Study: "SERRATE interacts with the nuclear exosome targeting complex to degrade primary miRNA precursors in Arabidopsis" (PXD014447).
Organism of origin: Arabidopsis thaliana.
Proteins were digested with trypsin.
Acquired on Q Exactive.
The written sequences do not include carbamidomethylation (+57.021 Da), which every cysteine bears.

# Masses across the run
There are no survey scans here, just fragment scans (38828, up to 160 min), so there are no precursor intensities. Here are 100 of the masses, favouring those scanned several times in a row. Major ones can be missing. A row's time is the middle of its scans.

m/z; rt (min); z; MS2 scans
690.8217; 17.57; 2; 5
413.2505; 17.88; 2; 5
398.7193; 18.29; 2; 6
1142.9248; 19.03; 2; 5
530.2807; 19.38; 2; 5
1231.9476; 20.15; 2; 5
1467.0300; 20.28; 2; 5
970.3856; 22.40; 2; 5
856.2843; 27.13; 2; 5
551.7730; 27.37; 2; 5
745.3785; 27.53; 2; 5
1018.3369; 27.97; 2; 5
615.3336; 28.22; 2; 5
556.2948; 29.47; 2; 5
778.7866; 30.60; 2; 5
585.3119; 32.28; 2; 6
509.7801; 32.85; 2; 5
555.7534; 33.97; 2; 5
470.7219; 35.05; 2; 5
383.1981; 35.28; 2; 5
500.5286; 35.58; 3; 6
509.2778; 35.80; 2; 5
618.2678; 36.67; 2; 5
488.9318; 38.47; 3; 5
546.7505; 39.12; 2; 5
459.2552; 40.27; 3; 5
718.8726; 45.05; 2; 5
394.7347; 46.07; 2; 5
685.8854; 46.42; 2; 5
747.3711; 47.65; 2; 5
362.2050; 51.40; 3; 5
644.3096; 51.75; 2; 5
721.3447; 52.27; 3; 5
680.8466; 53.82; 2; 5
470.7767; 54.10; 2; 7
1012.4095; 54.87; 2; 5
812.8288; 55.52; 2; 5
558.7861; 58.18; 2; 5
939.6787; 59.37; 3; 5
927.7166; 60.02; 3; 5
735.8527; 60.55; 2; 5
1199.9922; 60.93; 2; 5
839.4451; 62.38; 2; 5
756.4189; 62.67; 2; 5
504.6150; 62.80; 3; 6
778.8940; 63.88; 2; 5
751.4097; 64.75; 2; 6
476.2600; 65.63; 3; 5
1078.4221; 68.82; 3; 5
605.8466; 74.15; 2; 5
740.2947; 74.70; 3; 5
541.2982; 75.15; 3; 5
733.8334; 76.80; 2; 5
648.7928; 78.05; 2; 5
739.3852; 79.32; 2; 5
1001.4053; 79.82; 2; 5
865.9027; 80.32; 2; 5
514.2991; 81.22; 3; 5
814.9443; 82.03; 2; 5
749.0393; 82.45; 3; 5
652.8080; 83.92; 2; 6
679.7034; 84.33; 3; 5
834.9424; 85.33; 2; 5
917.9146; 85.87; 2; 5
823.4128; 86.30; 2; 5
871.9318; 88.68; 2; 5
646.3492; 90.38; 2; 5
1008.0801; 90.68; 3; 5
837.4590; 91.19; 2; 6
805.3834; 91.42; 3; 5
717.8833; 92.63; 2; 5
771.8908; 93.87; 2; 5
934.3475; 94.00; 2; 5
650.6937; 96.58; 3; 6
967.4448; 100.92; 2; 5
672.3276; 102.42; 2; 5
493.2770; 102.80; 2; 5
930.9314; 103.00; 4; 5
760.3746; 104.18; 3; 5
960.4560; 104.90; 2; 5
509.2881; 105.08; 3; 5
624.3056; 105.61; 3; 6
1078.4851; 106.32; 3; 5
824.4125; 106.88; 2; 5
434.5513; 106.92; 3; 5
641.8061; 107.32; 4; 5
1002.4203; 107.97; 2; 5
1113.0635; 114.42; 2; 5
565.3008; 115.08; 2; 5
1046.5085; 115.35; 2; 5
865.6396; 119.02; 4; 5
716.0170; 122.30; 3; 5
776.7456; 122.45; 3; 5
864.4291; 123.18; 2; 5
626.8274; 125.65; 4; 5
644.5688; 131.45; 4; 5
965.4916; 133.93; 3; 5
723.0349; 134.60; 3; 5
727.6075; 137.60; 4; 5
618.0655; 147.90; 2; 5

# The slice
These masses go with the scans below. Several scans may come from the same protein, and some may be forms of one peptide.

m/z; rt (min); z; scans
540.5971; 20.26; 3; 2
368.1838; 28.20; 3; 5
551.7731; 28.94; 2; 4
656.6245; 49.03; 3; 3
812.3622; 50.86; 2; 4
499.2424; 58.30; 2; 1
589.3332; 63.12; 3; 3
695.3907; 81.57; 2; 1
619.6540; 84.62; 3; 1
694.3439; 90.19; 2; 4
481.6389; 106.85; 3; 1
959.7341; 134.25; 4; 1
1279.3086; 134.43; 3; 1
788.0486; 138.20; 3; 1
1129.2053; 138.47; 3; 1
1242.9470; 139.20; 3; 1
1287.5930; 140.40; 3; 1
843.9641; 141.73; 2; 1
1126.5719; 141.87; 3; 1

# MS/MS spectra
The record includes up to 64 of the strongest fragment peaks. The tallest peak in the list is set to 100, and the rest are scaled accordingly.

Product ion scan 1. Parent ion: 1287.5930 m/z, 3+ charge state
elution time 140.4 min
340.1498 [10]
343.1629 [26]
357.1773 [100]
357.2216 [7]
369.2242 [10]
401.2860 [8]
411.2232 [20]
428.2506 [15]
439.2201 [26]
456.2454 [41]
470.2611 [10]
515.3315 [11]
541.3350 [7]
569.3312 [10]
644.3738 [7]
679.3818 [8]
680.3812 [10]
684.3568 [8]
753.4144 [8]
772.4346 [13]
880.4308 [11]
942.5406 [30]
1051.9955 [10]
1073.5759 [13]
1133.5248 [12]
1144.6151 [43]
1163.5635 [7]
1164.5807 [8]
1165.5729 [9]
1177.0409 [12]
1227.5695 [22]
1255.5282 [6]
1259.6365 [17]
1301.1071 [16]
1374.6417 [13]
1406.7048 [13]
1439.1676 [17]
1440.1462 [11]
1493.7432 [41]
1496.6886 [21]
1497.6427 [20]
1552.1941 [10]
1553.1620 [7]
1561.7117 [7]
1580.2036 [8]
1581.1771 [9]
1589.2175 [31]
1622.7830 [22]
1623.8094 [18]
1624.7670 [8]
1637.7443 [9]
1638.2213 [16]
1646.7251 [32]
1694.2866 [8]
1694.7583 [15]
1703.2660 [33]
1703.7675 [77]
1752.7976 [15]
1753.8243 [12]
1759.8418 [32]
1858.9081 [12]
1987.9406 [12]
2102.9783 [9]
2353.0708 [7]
Proposed sequence: LNEVLDGQDEFFTSYDEVHESFDAMGLQENLLR
ID confidence: 99%
Fragment matches: 340.1498: b3-NH3 | 343.1629: int(NEV) | 357.1773: b3 | 401.2860: y3 | 428.2506: a4 | 439.2201: b4-NH3 | 456.2454: b4 | 470.2611: int(ENLL) | 515.3315: y4 | 541.3350: a5 | 569.3312: b5 | 644.3738: y5 | 684.3568: b6 | 772.4346: y6 | 880.4308: y15 2+ | 942.5406: y8 | 1051.9955: y18 2+ | 1073.5759: y9 | 1133.5248: y19 2+ | 1144.6151: y10 | 1177.0409: y20 2+ | 1227.5695: y21 2+ | 1259.6365: y11 | 1301.1071: y22 2+ | 1374.6417: y23 2+ | 1406.7048: y12 | 1439.1676: y24 2+ | 1493.7432: y13 | 1496.6886: y25 2+ | 1552.1941: y26-NH3 2+ | 1580.2036: y27-H2O 2+ | 1589.2175: y27 2+ | 1622.7830: y14 | 1638.2213: y28-NH3 2+ | 1646.7251: y28 2+ | 1694.7583: y29-NH3 2+ | 1703.2660: y29 2+ | 1703.7675: y29 2+ iso1 | 1752.7976: y30 2+ | 1759.8418: y15 | 1858.9081: y16 | 1987.9406: y17 | 2102.9783: y18 | 2353.0708: y20

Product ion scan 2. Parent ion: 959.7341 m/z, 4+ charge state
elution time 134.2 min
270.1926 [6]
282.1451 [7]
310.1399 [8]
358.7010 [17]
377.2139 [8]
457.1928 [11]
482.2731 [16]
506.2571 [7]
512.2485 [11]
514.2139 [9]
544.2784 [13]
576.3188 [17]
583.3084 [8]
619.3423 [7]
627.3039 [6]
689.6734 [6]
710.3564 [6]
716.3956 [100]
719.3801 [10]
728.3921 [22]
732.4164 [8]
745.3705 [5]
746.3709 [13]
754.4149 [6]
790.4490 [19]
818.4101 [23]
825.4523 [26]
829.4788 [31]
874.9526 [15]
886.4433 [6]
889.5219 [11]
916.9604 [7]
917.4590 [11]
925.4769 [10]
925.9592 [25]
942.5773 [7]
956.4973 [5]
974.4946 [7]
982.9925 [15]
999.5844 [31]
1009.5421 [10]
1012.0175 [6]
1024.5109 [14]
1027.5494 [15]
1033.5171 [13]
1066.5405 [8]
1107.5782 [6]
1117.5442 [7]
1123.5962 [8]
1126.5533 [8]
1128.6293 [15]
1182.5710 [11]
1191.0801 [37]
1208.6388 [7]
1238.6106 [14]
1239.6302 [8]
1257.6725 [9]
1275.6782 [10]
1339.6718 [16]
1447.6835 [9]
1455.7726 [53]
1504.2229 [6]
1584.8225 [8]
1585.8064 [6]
Proposed sequence: RIPDLHQNTSIGSTDITDTWEPTEEGLLPLETTR
ID confidence: 99%
Fragment matches: 270.1926: b2 | 358.7010: y6 2+ | 377.2139: y3 | 457.1928: int(EPTE) | 482.2731: b4 | 506.2571: y4 | 514.2139: int(PTEEG) | 619.3423: y5 | 627.3039: int(PTEEGL) | 716.3956: y6 | 719.3801: y13-H2O 2+ | 728.3921: y13 2+ | 732.4164: b6 | 818.4101: b15 2+ | 829.4788: y7 | 874.9526: b16 2+ | 916.9604: b17-NH3 2+ | 917.4590: b17-NH3 2+ iso1 | 925.4769: b17 2+ | 982.9925: b18 2+ | 999.5844: y9 | 1024.5109: b19-H2O 2+ | 1033.5171: b19 2+ | 1117.5442: b20-H2O 2+ | 1126.5533: b20 2+ | 1128.6293: y10 | 1182.5710: b21-NH3 2+ | 1191.0801: b21 2+ | 1257.6725: y11 | 1275.6782: b11 | 1447.6835: b26 2+ | 1455.7726: y13 | 1504.2229: b27 2+ | 1584.8225: y14

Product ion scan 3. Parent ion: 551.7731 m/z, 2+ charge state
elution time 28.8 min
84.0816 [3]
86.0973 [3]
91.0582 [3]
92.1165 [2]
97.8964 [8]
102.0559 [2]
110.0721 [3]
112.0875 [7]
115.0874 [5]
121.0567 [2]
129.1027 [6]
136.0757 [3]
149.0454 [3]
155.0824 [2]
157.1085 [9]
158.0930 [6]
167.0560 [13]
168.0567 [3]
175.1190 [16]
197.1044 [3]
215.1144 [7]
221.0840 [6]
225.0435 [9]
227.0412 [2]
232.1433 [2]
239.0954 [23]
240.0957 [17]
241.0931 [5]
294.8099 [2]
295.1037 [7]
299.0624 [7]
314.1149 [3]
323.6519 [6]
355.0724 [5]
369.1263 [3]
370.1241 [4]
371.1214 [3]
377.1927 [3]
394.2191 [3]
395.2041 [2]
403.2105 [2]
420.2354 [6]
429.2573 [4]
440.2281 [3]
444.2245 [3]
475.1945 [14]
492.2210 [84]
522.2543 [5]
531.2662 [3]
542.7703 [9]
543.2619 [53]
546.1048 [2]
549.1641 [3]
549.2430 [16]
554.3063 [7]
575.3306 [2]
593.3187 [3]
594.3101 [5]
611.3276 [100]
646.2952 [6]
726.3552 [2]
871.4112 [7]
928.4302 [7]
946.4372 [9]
Proposed sequence: RGYDGPPQGR
ID confidence: 99%
Fragment matches: 112.0875: immonium R-NH3 | 136.0757: immonium Y | 155.0824: int(GP) | 157.1085: y1-H2O | 158.0930: y1-NH3 | 175.1190: y1 | 197.1044: b2-NH3 | 215.1144: y2-NH3 | 232.1433: y2 | 323.6519: b6 2+ | 377.1927: b3 | 440.2281: y4-NH3 | 475.1945: b4-NH3 | 492.2210: b4 | 542.7703: prec-H2O 2+ | 543.2619: prec-NH3 2+ | 549.2430: b5 | 554.3063: y5 | 611.3276: y6 | 646.2952: b6 | 726.3552: y7 | 871.4112: b8 | 928.4302: b9 | 946.4372: y9

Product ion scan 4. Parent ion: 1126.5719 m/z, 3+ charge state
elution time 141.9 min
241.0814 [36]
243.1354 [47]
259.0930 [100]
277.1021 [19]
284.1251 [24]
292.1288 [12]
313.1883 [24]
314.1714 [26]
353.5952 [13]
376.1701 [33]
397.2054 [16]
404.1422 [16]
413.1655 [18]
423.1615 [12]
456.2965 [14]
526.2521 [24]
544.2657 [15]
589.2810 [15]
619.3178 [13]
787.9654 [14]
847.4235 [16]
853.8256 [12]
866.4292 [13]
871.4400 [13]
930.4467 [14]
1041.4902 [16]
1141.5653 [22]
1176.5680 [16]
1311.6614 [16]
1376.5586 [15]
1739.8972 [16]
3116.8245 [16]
Proposed sequence: IEATEPADITVKEDNNLSLVEYELVNVVEE isolated at M+3
ID confidence: 90%
Fragment matches: 243.1354: b2 | 259.0930: y2-H2O | 277.1021: y2 | 284.1251: int(PAD) | 313.1883: int(VNV) | 314.1714: b3 | 376.1701: y3 | 397.2054: b4-H2O | 413.1655: int(EPAD) | 526.2521: b5-H2O | 544.2657: b5 | 589.2810: y5 | 1041.4902: b10 | 1141.5653: b21 2+

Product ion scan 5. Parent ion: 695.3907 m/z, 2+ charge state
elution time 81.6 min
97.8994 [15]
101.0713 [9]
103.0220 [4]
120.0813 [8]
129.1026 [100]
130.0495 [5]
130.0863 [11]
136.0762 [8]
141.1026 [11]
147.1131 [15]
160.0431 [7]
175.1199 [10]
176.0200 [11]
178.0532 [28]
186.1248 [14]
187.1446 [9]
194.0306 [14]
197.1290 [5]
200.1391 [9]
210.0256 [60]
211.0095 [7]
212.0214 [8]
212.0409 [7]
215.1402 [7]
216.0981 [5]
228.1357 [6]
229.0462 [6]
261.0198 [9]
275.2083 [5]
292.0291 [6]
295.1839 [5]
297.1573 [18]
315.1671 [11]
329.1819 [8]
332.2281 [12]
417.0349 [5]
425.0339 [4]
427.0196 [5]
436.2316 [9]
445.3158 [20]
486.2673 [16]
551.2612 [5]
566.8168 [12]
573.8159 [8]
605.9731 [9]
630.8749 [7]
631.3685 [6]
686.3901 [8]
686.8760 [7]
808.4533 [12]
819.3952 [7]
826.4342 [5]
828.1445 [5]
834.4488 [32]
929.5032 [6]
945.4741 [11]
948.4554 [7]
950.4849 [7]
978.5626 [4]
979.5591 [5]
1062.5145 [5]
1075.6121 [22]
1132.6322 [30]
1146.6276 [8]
Proposed sequence: (ac)-SKGPGLFTDIGKK
ID confidence: 99%
Fragment matches: 120.0813: immonium F | 129.1026: y1-H2O | 130.0495: b1 | 130.0863: y1-NH3 | 147.1131: y1 | 275.2083: y2 | 297.1573: b3-H2O | 315.1671: b3 | 332.2281: y3 | 445.3158: y4 | 566.8168: y11 2+ | 630.8749: y12 2+ | 686.3901: prec-H2O 2+ | 686.8760: prec-NH3 2+ | 808.4533: y7 | 945.4741: b9 | 978.5626: y9 | 979.5591: y9 iso1 | 1075.6121: y10 | 1132.6322: y11

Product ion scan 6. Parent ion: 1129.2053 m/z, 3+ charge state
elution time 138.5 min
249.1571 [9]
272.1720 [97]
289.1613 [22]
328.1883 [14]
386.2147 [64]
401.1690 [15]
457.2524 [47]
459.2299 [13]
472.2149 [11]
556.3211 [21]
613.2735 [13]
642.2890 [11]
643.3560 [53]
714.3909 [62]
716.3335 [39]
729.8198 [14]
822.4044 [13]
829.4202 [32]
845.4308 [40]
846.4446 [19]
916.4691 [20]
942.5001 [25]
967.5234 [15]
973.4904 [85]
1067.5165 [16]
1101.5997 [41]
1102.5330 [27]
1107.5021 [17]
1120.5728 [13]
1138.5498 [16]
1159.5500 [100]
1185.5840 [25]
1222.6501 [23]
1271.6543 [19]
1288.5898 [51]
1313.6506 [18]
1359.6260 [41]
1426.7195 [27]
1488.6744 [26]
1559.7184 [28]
Proposed sequence: VVEMQEILDQQLAEEAAEAEGEGAMASVANPR
ID confidence: 99%
Fragment matches: 272.1720: y2 | 328.1883: b3 | 386.2147: y3 | 401.1690: int(AEEA) | 457.2524: y4 | 459.2299: b4 | 556.3211: y5 | 643.3560: y6 | 714.3909: y7 | 716.3335: b6 | 829.4202: b7 | 845.4308: y8 | 916.4691: y9 | 942.5001: b8 | 973.4904: y10 | 1102.5330: y11 | 1159.5500: y12 | 1185.5840: b10 | 1288.5898: y13 | 1313.6506: b11 | 1359.6260: y14 | 1426.7195: b12 | 1488.6744: y15 | 1559.7184: y16

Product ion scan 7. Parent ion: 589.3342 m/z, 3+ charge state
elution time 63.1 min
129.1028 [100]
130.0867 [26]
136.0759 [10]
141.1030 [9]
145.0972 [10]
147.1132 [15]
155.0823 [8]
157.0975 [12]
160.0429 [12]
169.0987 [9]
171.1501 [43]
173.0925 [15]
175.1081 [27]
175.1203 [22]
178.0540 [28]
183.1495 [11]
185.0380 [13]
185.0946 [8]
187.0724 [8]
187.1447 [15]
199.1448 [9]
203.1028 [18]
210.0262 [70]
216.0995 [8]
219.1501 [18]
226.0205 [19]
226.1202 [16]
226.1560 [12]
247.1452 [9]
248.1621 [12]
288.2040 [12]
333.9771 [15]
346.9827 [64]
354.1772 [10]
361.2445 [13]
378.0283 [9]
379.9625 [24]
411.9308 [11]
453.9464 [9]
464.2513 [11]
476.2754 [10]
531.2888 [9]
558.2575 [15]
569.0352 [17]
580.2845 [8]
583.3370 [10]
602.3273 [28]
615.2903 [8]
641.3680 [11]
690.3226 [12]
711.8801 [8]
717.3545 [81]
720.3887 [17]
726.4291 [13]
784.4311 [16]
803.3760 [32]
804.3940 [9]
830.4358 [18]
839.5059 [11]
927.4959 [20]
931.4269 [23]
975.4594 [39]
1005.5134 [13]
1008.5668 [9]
Proposed sequence: VVKPKADTPIDANEIR
ID confidence: 99%
Fragment matches: 171.1501: a2 | 175.1203: y1 | 199.1448: b2 | 288.2040: y2 | 464.2513: y8 2+ | 531.2888: y4 | 583.3370: prec-H2O 3+ | 602.3273: y5 | 717.3545: y6 | 720.3887: y13 2+ | 784.4311: y14 2+ | 830.4358: y7 | 839.5059: b8 | 927.4959: y8

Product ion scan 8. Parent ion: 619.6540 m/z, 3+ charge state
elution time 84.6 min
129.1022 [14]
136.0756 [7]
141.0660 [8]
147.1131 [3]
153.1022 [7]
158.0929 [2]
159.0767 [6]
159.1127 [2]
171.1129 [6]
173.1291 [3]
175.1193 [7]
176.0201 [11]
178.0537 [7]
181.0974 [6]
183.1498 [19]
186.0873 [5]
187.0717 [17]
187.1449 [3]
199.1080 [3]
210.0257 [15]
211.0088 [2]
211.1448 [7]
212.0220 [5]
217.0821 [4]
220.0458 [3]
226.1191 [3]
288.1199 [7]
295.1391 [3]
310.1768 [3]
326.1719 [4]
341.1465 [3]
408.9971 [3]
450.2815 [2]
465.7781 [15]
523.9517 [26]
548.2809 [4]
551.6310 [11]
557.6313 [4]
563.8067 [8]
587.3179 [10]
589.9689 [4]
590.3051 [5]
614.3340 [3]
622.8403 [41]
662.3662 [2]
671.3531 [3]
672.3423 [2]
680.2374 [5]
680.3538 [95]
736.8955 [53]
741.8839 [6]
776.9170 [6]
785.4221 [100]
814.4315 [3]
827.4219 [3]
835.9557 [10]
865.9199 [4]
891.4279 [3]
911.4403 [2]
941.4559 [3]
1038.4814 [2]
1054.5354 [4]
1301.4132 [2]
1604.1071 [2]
Proposed sequence: ADTPIDANEIRITSQGR
ID confidence: 99%
Fragment matches: 158.0929: y1-NH3 | 159.0767: a2 | 171.1129: int(TP-CO) | 175.1193: y1 | 181.0974: int(TP-H2O) | 183.1498: int(PI-CO) | 186.0873: int(AN) | 187.0717: b2 | 199.1080: int(TP) | 211.1448: int(PI) | 217.0821: int(DT) | 288.1199: b3 | 326.1719: int(PID) | 465.7781: y8 2+ | 523.9517: y14 3+ | 548.2809: y5 | 557.6313: y15 3+ | 587.3179: y10 2+ | 622.8403: y11 2+ | 671.3531: y12-H2O 2+ | 680.3538: y12 2+ | 736.8955: y13 2+ | 785.4221: y14 2+

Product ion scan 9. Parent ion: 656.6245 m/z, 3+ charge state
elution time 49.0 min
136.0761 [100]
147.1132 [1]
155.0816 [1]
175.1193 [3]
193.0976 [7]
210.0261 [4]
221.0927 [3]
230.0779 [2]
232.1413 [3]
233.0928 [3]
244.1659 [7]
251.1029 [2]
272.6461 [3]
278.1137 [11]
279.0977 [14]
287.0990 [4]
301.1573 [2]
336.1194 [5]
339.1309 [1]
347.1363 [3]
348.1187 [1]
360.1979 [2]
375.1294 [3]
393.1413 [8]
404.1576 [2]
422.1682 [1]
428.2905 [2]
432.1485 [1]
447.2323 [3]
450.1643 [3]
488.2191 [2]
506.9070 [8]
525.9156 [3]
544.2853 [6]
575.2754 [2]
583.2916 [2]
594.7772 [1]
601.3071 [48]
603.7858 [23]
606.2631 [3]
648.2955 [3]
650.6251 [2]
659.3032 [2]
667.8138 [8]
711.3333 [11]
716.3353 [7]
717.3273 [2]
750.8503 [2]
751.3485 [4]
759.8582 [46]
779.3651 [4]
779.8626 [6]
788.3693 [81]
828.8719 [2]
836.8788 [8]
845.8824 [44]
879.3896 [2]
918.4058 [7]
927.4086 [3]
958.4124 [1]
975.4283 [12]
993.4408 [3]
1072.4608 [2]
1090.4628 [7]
Proposed sequence: GGYDGPSQGRGGYDGPSQGR
ID confidence: 99%
Fragment matches: 136.0761: immonium Y | 155.0816: int(GP) | 175.1193: y1 | 193.0976: int(GY-CO) | 221.0927: int(GY) | 232.1413: y2 | 251.1029: int(YD-CO) | 272.6461: y5 2+ | 278.1137: b3 | 279.0977: int(YD) | 301.1573: y6 2+ | 336.1194: int(GYD) | 360.1979: y3 | 375.1294: b4-H2O | 393.1413: b4 | 422.1682: a5 | 432.1485: b5-H2O | 447.2323: y4 | 450.1643: b5 | 488.2191: b10 2+ | 544.2853: y5 | 575.2754: y11 2+ | 583.2916: y6-H2O | 594.7772: y12-H2O 2+ | 601.3071: y6 | 603.7858: y12 2+ | 650.6251: prec-H2O 3+ | 659.3032: y13-NH3 2+ | 667.8138: y13 2+ | 711.3333: y14 2+ | 716.3353: y7 | 750.8503: y15-H2O 2+ | 751.3485: y15-NH3 2+ | 759.8582: y15 2+ | 779.3651: y16-H2O 2+ | 779.8626: y16-NH3 2+ | 788.3693: y16 2+ | 836.8788: y17-H2O 2+ | 845.8824: y17 2+ | 879.3896: y8 | 918.4058: y9-H2O | 927.4086: y18 2+ | 958.4124: b10-NH3 | 975.4283: b10 | 993.4408: y10

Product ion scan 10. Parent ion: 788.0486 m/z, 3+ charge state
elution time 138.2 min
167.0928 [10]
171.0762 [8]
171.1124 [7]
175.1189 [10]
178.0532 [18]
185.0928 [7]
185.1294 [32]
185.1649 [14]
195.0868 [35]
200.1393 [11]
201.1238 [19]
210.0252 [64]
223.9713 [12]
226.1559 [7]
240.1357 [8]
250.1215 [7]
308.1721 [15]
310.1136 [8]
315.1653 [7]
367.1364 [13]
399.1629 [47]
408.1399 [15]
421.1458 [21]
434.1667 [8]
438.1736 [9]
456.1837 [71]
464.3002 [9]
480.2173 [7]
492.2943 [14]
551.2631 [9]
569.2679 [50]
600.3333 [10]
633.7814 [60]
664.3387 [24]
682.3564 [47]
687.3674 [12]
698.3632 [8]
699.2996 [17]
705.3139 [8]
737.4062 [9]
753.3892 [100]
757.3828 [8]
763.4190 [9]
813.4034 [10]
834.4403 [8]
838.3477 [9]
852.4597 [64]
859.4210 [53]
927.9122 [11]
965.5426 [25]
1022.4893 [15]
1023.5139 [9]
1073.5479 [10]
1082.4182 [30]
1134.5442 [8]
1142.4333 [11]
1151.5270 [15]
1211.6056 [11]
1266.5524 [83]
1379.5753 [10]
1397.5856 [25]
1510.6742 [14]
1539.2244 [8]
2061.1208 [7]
Proposed sequence: AIAKDTSGDYEDMLVALLGHGDA
ID confidence: 99%
Fragment matches: 167.0928: int(GH-CO) | 171.1124: int(VA) | 185.1294: b2 | 195.0868: int(GH) | 200.1393: int(AK) | 308.1721: int(LGH) | 310.1136: int(HGD) | 315.1653: int(AKD) | 367.1364: int(GHGD) | 399.1629: y4 | 408.1399: int(DYE) | 438.1736: y5-H2O | 456.1837: y5 | 551.2631: y6-H2O | 569.2679: y6 | 600.3333: b6 | 633.7814: b12 2+ | 664.3387: y7-H2O | 682.3564: y7 | 687.3674: b7 | 699.2996: b13 2+ | 753.3892: y8 | 834.4403: y9-H2O | 852.4597: y9 | 859.4210: b9 | 965.5426: y10 | 1022.4893: b10 | 1151.5270: b11 | 1211.6056: y12 | 1266.5524: b12 | 1379.5753: b13-H2O | 1397.5856: b13 | 1510.6742: b14

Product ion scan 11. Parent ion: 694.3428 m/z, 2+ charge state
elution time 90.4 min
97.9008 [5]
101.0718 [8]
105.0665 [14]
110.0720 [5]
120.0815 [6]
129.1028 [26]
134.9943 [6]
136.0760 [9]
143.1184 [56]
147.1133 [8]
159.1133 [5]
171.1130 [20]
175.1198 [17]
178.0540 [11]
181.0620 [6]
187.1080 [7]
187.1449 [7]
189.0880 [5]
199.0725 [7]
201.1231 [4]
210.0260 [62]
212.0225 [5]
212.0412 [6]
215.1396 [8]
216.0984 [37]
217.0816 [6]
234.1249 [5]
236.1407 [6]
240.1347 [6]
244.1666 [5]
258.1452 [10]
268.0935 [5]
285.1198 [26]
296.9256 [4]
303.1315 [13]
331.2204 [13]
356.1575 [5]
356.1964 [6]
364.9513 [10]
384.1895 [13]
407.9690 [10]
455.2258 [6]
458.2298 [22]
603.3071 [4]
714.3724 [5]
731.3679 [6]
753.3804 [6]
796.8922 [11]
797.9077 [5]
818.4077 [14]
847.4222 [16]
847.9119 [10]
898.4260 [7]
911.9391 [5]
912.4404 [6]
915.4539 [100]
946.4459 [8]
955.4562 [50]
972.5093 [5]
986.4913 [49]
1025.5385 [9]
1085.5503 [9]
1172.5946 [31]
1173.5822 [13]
Proposed sequence: SQSVAPPQWTMR
ID confidence: 99%
Fragment matches: 101.0718: immonium Q | 175.1198: y1 | 199.0725: b2-NH3 | 216.0984: b2 | 240.1347: int(SVA-H2O) | 258.1452: int(SVA) | 285.1198: b3-H2O | 303.1315: b3 | 384.1895: b4-H2O | 455.2258: b5-H2O | 458.2298: y7 2+ | 818.4077: y6 | 898.4260: y7-NH3 | 915.4539: y7 | 986.4913: y8 | 1085.5503: y9 | 1172.5946: y10

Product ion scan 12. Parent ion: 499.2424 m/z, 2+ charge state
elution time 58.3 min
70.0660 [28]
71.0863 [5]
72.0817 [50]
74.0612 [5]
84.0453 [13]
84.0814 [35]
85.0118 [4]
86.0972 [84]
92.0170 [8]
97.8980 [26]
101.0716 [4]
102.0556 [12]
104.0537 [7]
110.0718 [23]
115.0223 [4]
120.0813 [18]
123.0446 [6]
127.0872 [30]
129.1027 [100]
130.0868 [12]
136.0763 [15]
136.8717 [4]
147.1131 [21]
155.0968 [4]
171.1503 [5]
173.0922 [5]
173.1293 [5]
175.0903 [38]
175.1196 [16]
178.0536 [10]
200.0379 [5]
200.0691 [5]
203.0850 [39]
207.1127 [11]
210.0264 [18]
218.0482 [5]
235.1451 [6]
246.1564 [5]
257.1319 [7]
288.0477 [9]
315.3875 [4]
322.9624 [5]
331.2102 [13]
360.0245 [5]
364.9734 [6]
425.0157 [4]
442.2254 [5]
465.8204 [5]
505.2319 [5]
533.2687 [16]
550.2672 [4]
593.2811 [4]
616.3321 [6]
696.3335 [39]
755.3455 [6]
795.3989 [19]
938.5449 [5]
Proposed sequence: AMVYSDVGR
ID confidence: 99%
Fragment matches: 72.0817: immonium V | 104.0537: immonium M | 136.0763: immonium Y | 175.0903: a2 | 175.1196: y1 | 203.0850: b2 | 331.2102: y3 | 533.2687: y5 | 696.3335: y6 | 795.3989: y7

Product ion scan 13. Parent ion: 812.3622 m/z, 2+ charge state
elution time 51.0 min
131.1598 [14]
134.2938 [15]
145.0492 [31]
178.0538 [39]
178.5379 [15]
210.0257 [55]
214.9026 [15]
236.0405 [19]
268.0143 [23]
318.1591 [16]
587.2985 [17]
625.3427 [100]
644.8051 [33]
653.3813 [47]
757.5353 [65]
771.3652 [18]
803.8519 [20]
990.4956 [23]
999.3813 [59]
Proposed sequence: GYDDRGGYDAPPQGR
ID confidence: 60%
Fragment matches: 587.2985: y11 2+ | 625.3427: y6 | 644.8051: y12 2+ | 803.8519: prec-NH3 2+ | 999.3813: b9

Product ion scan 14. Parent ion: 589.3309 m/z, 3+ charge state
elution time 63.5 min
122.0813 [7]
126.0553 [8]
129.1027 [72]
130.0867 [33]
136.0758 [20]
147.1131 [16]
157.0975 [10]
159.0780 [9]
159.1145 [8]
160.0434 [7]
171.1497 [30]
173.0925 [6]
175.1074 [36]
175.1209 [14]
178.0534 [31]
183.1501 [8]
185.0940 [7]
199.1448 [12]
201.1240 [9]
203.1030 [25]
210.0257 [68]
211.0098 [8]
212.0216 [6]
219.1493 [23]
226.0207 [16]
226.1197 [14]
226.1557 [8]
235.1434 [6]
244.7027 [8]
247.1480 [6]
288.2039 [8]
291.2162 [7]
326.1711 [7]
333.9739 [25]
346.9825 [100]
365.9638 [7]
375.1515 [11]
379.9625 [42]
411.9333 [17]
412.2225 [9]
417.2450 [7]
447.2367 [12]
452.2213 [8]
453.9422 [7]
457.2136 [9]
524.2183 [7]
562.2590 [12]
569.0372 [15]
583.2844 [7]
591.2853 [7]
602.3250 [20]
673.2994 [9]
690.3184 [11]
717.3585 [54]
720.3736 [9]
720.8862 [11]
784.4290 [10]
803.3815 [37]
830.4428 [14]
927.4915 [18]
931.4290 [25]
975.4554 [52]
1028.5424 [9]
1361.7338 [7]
Same precursor as scan 7 and at about the same time. Shared peaks include scan 7's y1, y2, y5, y6, y7, y8, y13 2+ and y14 2+.
Proposed sequence: VVKPKADTPIDANEIR
ID confidence: 99%
Fragment matches: 171.1497: a2 | 175.1209: y1 | 199.1448: b2 | 288.2039: y2 | 417.2450: y3 | 602.3250: y5 | 717.3585: y6 | 720.3736: y13 2+ | 784.4290: y14 2+ | 830.4428: y7 | 927.4915: y8 | 1028.5424: y9
Probably mixed in: TTGDIQDNWK/2 at m/z 589.28, with 147.1131: y1 | 203.1030: b2 | 375.1515: b4 | 447.2367: y3 | 690.3184: y5 | 975.4554: y8

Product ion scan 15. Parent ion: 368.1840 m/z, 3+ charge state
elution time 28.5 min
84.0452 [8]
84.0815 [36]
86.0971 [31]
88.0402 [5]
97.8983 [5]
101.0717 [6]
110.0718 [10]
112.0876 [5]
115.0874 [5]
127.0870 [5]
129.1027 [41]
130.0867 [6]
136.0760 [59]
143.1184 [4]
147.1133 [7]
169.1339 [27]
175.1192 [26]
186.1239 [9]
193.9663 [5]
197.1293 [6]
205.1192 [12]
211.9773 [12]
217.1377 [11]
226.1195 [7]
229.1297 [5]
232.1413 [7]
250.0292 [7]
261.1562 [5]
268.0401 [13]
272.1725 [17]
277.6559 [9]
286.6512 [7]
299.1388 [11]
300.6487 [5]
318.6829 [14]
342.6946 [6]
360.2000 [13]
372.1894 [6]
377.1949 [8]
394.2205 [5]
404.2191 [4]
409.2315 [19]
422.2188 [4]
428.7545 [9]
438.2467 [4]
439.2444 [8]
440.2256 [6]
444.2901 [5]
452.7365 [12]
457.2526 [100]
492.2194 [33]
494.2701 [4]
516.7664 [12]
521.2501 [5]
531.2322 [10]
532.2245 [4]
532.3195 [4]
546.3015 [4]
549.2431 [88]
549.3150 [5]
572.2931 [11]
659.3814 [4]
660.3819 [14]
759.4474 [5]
Same neutral mass as scan 3, in a different charge state and at about the same time. The peaks in common include that scan's b3, b4, b5, y1 and y2.
Proposed sequence: RGYDGPPQGR
ID confidence: 99%
Fragment matches: 84.0452: immonium Q-NH3 | 88.0402: immonium D | 101.0717: immonium Q | 112.0876: immonium R-NH3 | 136.0760: immonium Y | 175.1192: y1 | 226.1195: int(PQ) | 229.1297: y4 2+ | 232.1413: y2 | 277.6559: y5 2+ | 360.2000: y3 | 377.1949: b3 | 439.2444: y4-H2O | 440.2256: y4-NH3 | 457.2526: y4 | 492.2194: b4 | 521.2501: a5 | 531.2322: b5-H2O | 549.2431: b5

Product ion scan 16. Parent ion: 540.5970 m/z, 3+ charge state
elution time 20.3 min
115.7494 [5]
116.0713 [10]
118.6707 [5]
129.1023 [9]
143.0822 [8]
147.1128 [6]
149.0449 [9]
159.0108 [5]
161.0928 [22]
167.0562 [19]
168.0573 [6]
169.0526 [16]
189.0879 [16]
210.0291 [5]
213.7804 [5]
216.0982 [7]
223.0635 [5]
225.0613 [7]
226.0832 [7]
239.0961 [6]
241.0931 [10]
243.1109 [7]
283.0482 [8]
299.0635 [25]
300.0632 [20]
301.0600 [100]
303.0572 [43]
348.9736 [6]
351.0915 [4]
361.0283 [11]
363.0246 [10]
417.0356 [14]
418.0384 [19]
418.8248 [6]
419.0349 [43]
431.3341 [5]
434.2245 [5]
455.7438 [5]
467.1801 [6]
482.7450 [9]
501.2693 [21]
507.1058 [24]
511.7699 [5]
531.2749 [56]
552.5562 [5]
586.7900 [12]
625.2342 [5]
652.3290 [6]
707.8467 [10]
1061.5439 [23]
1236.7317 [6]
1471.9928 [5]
Proposed sequence: TSQNQPPQHTPQEK
ID confidence: 99%
Fragment matches: 129.1023: y1-H2O | 147.1128: y1 | 161.0928: a2 | 189.0879: b2 | 434.2245: y7 2+ | 482.7450: y8 2+ | 501.2693: y4 | 531.2749: y9 2+ | 586.7900: y10-NH3 2+ | 652.3290: y11 2+ | 707.8467: y12-NH3 2+ | 1061.5439: y9

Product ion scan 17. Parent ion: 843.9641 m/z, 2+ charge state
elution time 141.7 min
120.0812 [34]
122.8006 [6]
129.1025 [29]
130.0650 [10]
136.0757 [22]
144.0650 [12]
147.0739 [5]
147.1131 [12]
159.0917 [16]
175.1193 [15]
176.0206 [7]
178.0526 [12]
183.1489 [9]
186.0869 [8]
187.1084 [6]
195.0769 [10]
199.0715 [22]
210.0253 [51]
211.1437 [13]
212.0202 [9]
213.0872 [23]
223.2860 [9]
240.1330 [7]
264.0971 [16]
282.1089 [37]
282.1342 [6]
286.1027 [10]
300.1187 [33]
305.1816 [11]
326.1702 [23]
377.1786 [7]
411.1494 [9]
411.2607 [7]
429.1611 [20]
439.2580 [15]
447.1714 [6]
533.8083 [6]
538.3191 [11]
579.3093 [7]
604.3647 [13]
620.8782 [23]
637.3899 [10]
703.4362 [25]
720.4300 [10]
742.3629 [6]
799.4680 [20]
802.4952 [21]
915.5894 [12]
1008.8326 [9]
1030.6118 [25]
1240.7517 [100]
Proposed sequence: (ac)-TSSEPLDLVVTVVSAK
ID confidence: 99%
Fragment matches: 129.1025: y1-H2O | 144.0650: b1 | 147.1131: y1 | 213.0872: b2-H2O | 300.1187: b3-H2O | 305.1816: y3 | 326.1702: int(PLD) | 429.1611: b4-H2O | 439.2580: int(PLDL) | 447.1714: b4 | 538.3191: int(PLDLV) | 604.3647: y6 | 620.8782: y12 2+ | 637.3899: int(PLDLVV) | 703.4362: y7 | 802.4952: y8 | 915.5894: y9 | 1030.6118: y10 | 1240.7517: y12

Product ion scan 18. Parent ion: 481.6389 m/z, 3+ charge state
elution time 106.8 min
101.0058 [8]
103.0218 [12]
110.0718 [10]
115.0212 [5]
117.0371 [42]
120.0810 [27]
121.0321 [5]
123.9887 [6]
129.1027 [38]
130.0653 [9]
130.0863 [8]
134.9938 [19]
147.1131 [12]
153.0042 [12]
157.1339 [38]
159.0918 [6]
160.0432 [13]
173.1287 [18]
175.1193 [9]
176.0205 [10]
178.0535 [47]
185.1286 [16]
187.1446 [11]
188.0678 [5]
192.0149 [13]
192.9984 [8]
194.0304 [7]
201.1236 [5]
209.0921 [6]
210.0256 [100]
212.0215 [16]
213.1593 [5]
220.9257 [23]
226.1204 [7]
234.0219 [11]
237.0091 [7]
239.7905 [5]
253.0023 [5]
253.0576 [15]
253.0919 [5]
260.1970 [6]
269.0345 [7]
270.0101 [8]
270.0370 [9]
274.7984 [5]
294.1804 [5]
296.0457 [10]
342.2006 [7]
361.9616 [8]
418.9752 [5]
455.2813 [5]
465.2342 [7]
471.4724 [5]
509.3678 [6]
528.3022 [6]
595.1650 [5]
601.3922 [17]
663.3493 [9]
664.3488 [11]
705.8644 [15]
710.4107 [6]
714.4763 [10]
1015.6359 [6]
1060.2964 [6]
Proposed sequence: AINKTVTIVELIK isolated at M+1
ID confidence: 95%
Fragment matches: 129.1027: y1-H2O | 130.0863: y1-NH3 | 147.1131: y1 | 157.1339: a2 | 185.1286: b2 | 187.1446: y3 2+ | 260.1970: y2 | 601.3922: y5 | 714.4763: y6 | 1015.6359: y9

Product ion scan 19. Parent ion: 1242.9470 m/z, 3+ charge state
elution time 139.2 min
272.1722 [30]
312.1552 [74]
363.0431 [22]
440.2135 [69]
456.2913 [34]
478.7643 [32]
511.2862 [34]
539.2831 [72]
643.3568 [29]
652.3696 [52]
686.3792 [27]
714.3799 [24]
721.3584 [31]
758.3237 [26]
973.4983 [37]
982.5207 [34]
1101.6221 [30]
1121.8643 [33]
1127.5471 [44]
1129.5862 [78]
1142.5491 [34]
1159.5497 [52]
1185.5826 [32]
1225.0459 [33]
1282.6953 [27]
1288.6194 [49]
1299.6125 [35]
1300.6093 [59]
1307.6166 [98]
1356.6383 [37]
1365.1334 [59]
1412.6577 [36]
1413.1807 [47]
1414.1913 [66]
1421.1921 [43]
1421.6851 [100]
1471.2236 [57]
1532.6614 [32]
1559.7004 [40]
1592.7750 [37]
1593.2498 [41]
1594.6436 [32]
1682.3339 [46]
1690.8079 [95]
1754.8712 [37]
Proposed sequence: ALRVVEMQEILDQQLAEEAAEAEGEGAMASVANPR isolated at M+1
ID confidence: 60%
Fragment matches: 272.1722: y2 | 539.2831: y5-NH3 | 643.3568: y6 | 714.3799: y7 | 973.4983: y10 | 1159.5497: y12 | 1282.6953: b11 | 1288.6194: y13 | 1559.7004: y16

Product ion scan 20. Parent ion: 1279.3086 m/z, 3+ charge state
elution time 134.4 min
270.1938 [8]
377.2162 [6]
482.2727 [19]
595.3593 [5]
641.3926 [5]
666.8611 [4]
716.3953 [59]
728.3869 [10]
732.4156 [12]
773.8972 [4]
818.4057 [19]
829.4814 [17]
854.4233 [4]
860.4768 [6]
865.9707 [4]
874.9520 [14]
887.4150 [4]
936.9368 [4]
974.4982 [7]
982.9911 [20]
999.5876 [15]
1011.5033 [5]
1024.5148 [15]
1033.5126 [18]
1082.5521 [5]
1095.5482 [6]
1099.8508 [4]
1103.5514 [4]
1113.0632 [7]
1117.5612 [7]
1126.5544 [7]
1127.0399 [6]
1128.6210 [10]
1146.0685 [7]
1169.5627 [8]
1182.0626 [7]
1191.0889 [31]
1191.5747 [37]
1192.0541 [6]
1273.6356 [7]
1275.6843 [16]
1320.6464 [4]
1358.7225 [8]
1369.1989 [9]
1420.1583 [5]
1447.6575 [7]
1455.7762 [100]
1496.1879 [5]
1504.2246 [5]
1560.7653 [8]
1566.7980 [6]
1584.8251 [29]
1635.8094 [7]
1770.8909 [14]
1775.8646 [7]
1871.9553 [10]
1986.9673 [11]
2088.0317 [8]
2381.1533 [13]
The same neutral mass as scan 2, at another charge and at about the same time. Shared peaks include scan 2's y3, y6, y7, y9, y10, y13, y13 2+ and y14.
Proposed sequence: RIPDLHQNTSIGSTDITDTWEPTEEGLLPLETTR
ID confidence: 99%
Fragment matches: 270.1938: b2 | 377.2162: y3 | 482.2727: b4 | 595.3593: b5 | 666.8611: b12 2+ | 716.3953: y6 | 728.3869: y13 2+ | 732.4156: b6 | 818.4057: b15 2+ | 829.4814: y7 | 860.4768: b7 | 874.9520: b16 2+ | 982.9911: b18 2+ | 999.5876: y9 | 1024.5148: b19-H2O 2+ | 1033.5126: b19 2+ | 1117.5612: b20-H2O 2+ | 1126.5544: b20 2+ | 1128.6210: y10 | 1182.0626: b21-H2O 2+ | 1191.0889: b21 2+ | 1273.6356: prec-NH3 3+ | 1275.6843: b11 | 1358.7225: y12 | 1455.7762: y13 | 1504.2246: b27 2+ | 1560.7653: b28 2+ | 1566.7980: y14-H2O | 1584.8251: y14 | 1635.8094: b15 | 1770.8909: y15 | 1871.9553: y16 | 1986.9673: y17 | 2088.0317: y18 | 2381.1533: b21

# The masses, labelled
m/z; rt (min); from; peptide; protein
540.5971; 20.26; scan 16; TSQNQPPQHTPQEK; Expressed protein (Q8RYC3)
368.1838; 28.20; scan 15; RGYDGPPQGR; DNA/RNA-binding protein Alba-like domain-containing protein (A0A654EPD5)
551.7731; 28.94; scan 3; RGYDGPPQGR; DNA/RNA-binding protein Alba-like domain-containing protein (A0A654EPD5)
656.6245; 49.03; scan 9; GGYDGPSQGRGGYDGPSQGR; DNA/RNA-binding protein Alba-like domain-containing protein (A0A654EPD5)
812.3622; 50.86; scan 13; GYDDRGGYDAPPQGR (uncertain); DNA/RNA-binding protein Alba-like domain-containing protein (A0A654EPD5), if the peptide is right
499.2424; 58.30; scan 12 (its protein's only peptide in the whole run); AMVYSDVGR; RRP41L (rests on one peptide)
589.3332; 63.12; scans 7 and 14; VVKPKADTPIDANEIR; DNA/RNA-binding protein Alba-like domain-containing protein (A0A654EPD5)
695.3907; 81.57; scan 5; (ac)-SKGPGLFTDIGKK; VDAC2
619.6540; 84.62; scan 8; ADTPIDANEIRITSQGR; DNA/RNA-binding protein Alba-like domain-containing protein (A0A654EPD5)
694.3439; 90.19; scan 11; SQSVAPPQWTMR; SEC3A (or a close relative)
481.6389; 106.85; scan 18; AINKTVTIVELIK isolated at M+1; DNA/RNA-binding protein Alba-like domain-containing protein (A0A654EPD5)
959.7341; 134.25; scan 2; RIPDLHQNTSIGSTDITDTWEPTEEGLLPLETTR; DNA/RNA-binding protein Alba-like domain-containing protein (A0A654EPD5)
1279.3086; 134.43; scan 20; RIPDLHQNTSIGSTDITDTWEPTEEGLLPLETTR; DNA/RNA-binding protein Alba-like domain-containing protein (A0A654EPD5)
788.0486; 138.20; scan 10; AIAKDTSGDYEDMLVALLGHGDA; ANN2
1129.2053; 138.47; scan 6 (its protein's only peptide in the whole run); VVEMQEILDQQLAEEAAEAEGEGAMASVANPR; SEC6 (rests on one peptide)
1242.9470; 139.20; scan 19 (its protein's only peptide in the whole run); ALRVVEMQEILDQQLAEEAAEAEGEGAMASVANPR isolated at M+1 (uncertain); SEC6, if the peptide is right (rests on one peptide)
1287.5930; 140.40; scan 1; LNEVLDGQDEFFTSYDEVHESFDAMGLQENLLR; TIF4A-2
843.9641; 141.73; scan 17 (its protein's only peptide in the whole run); (ac)-TSSEPLDLVVTVVSAK; Calcium-dependent lipid-binding (CaLB domain) family protein (Q9LNV0) (rests on one peptide)
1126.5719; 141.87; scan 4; IEATEPADITVKEDNNLSLVEYELVNVVEE isolated at M+3; Expressed protein (Q8RYC3)

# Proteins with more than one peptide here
- Scans 2, 3, 7, 8, 9, 14, 15, 18 and 20: 6 peptides of DNA/RNA-binding protein Alba-like domain-containing protein (AN1_LOCUS6637, A0A654EPD5). These scans cover residues 7-28, 56-68, 70-103 and 266-295 of its 350 residues. Scan 13 may belong here too.
- Scans 4 and 16: 2 peptides of Expressed protein (At2g33845, Q8RYC3). These scans cover residues 39-52 and 153-182 of its 182 residues.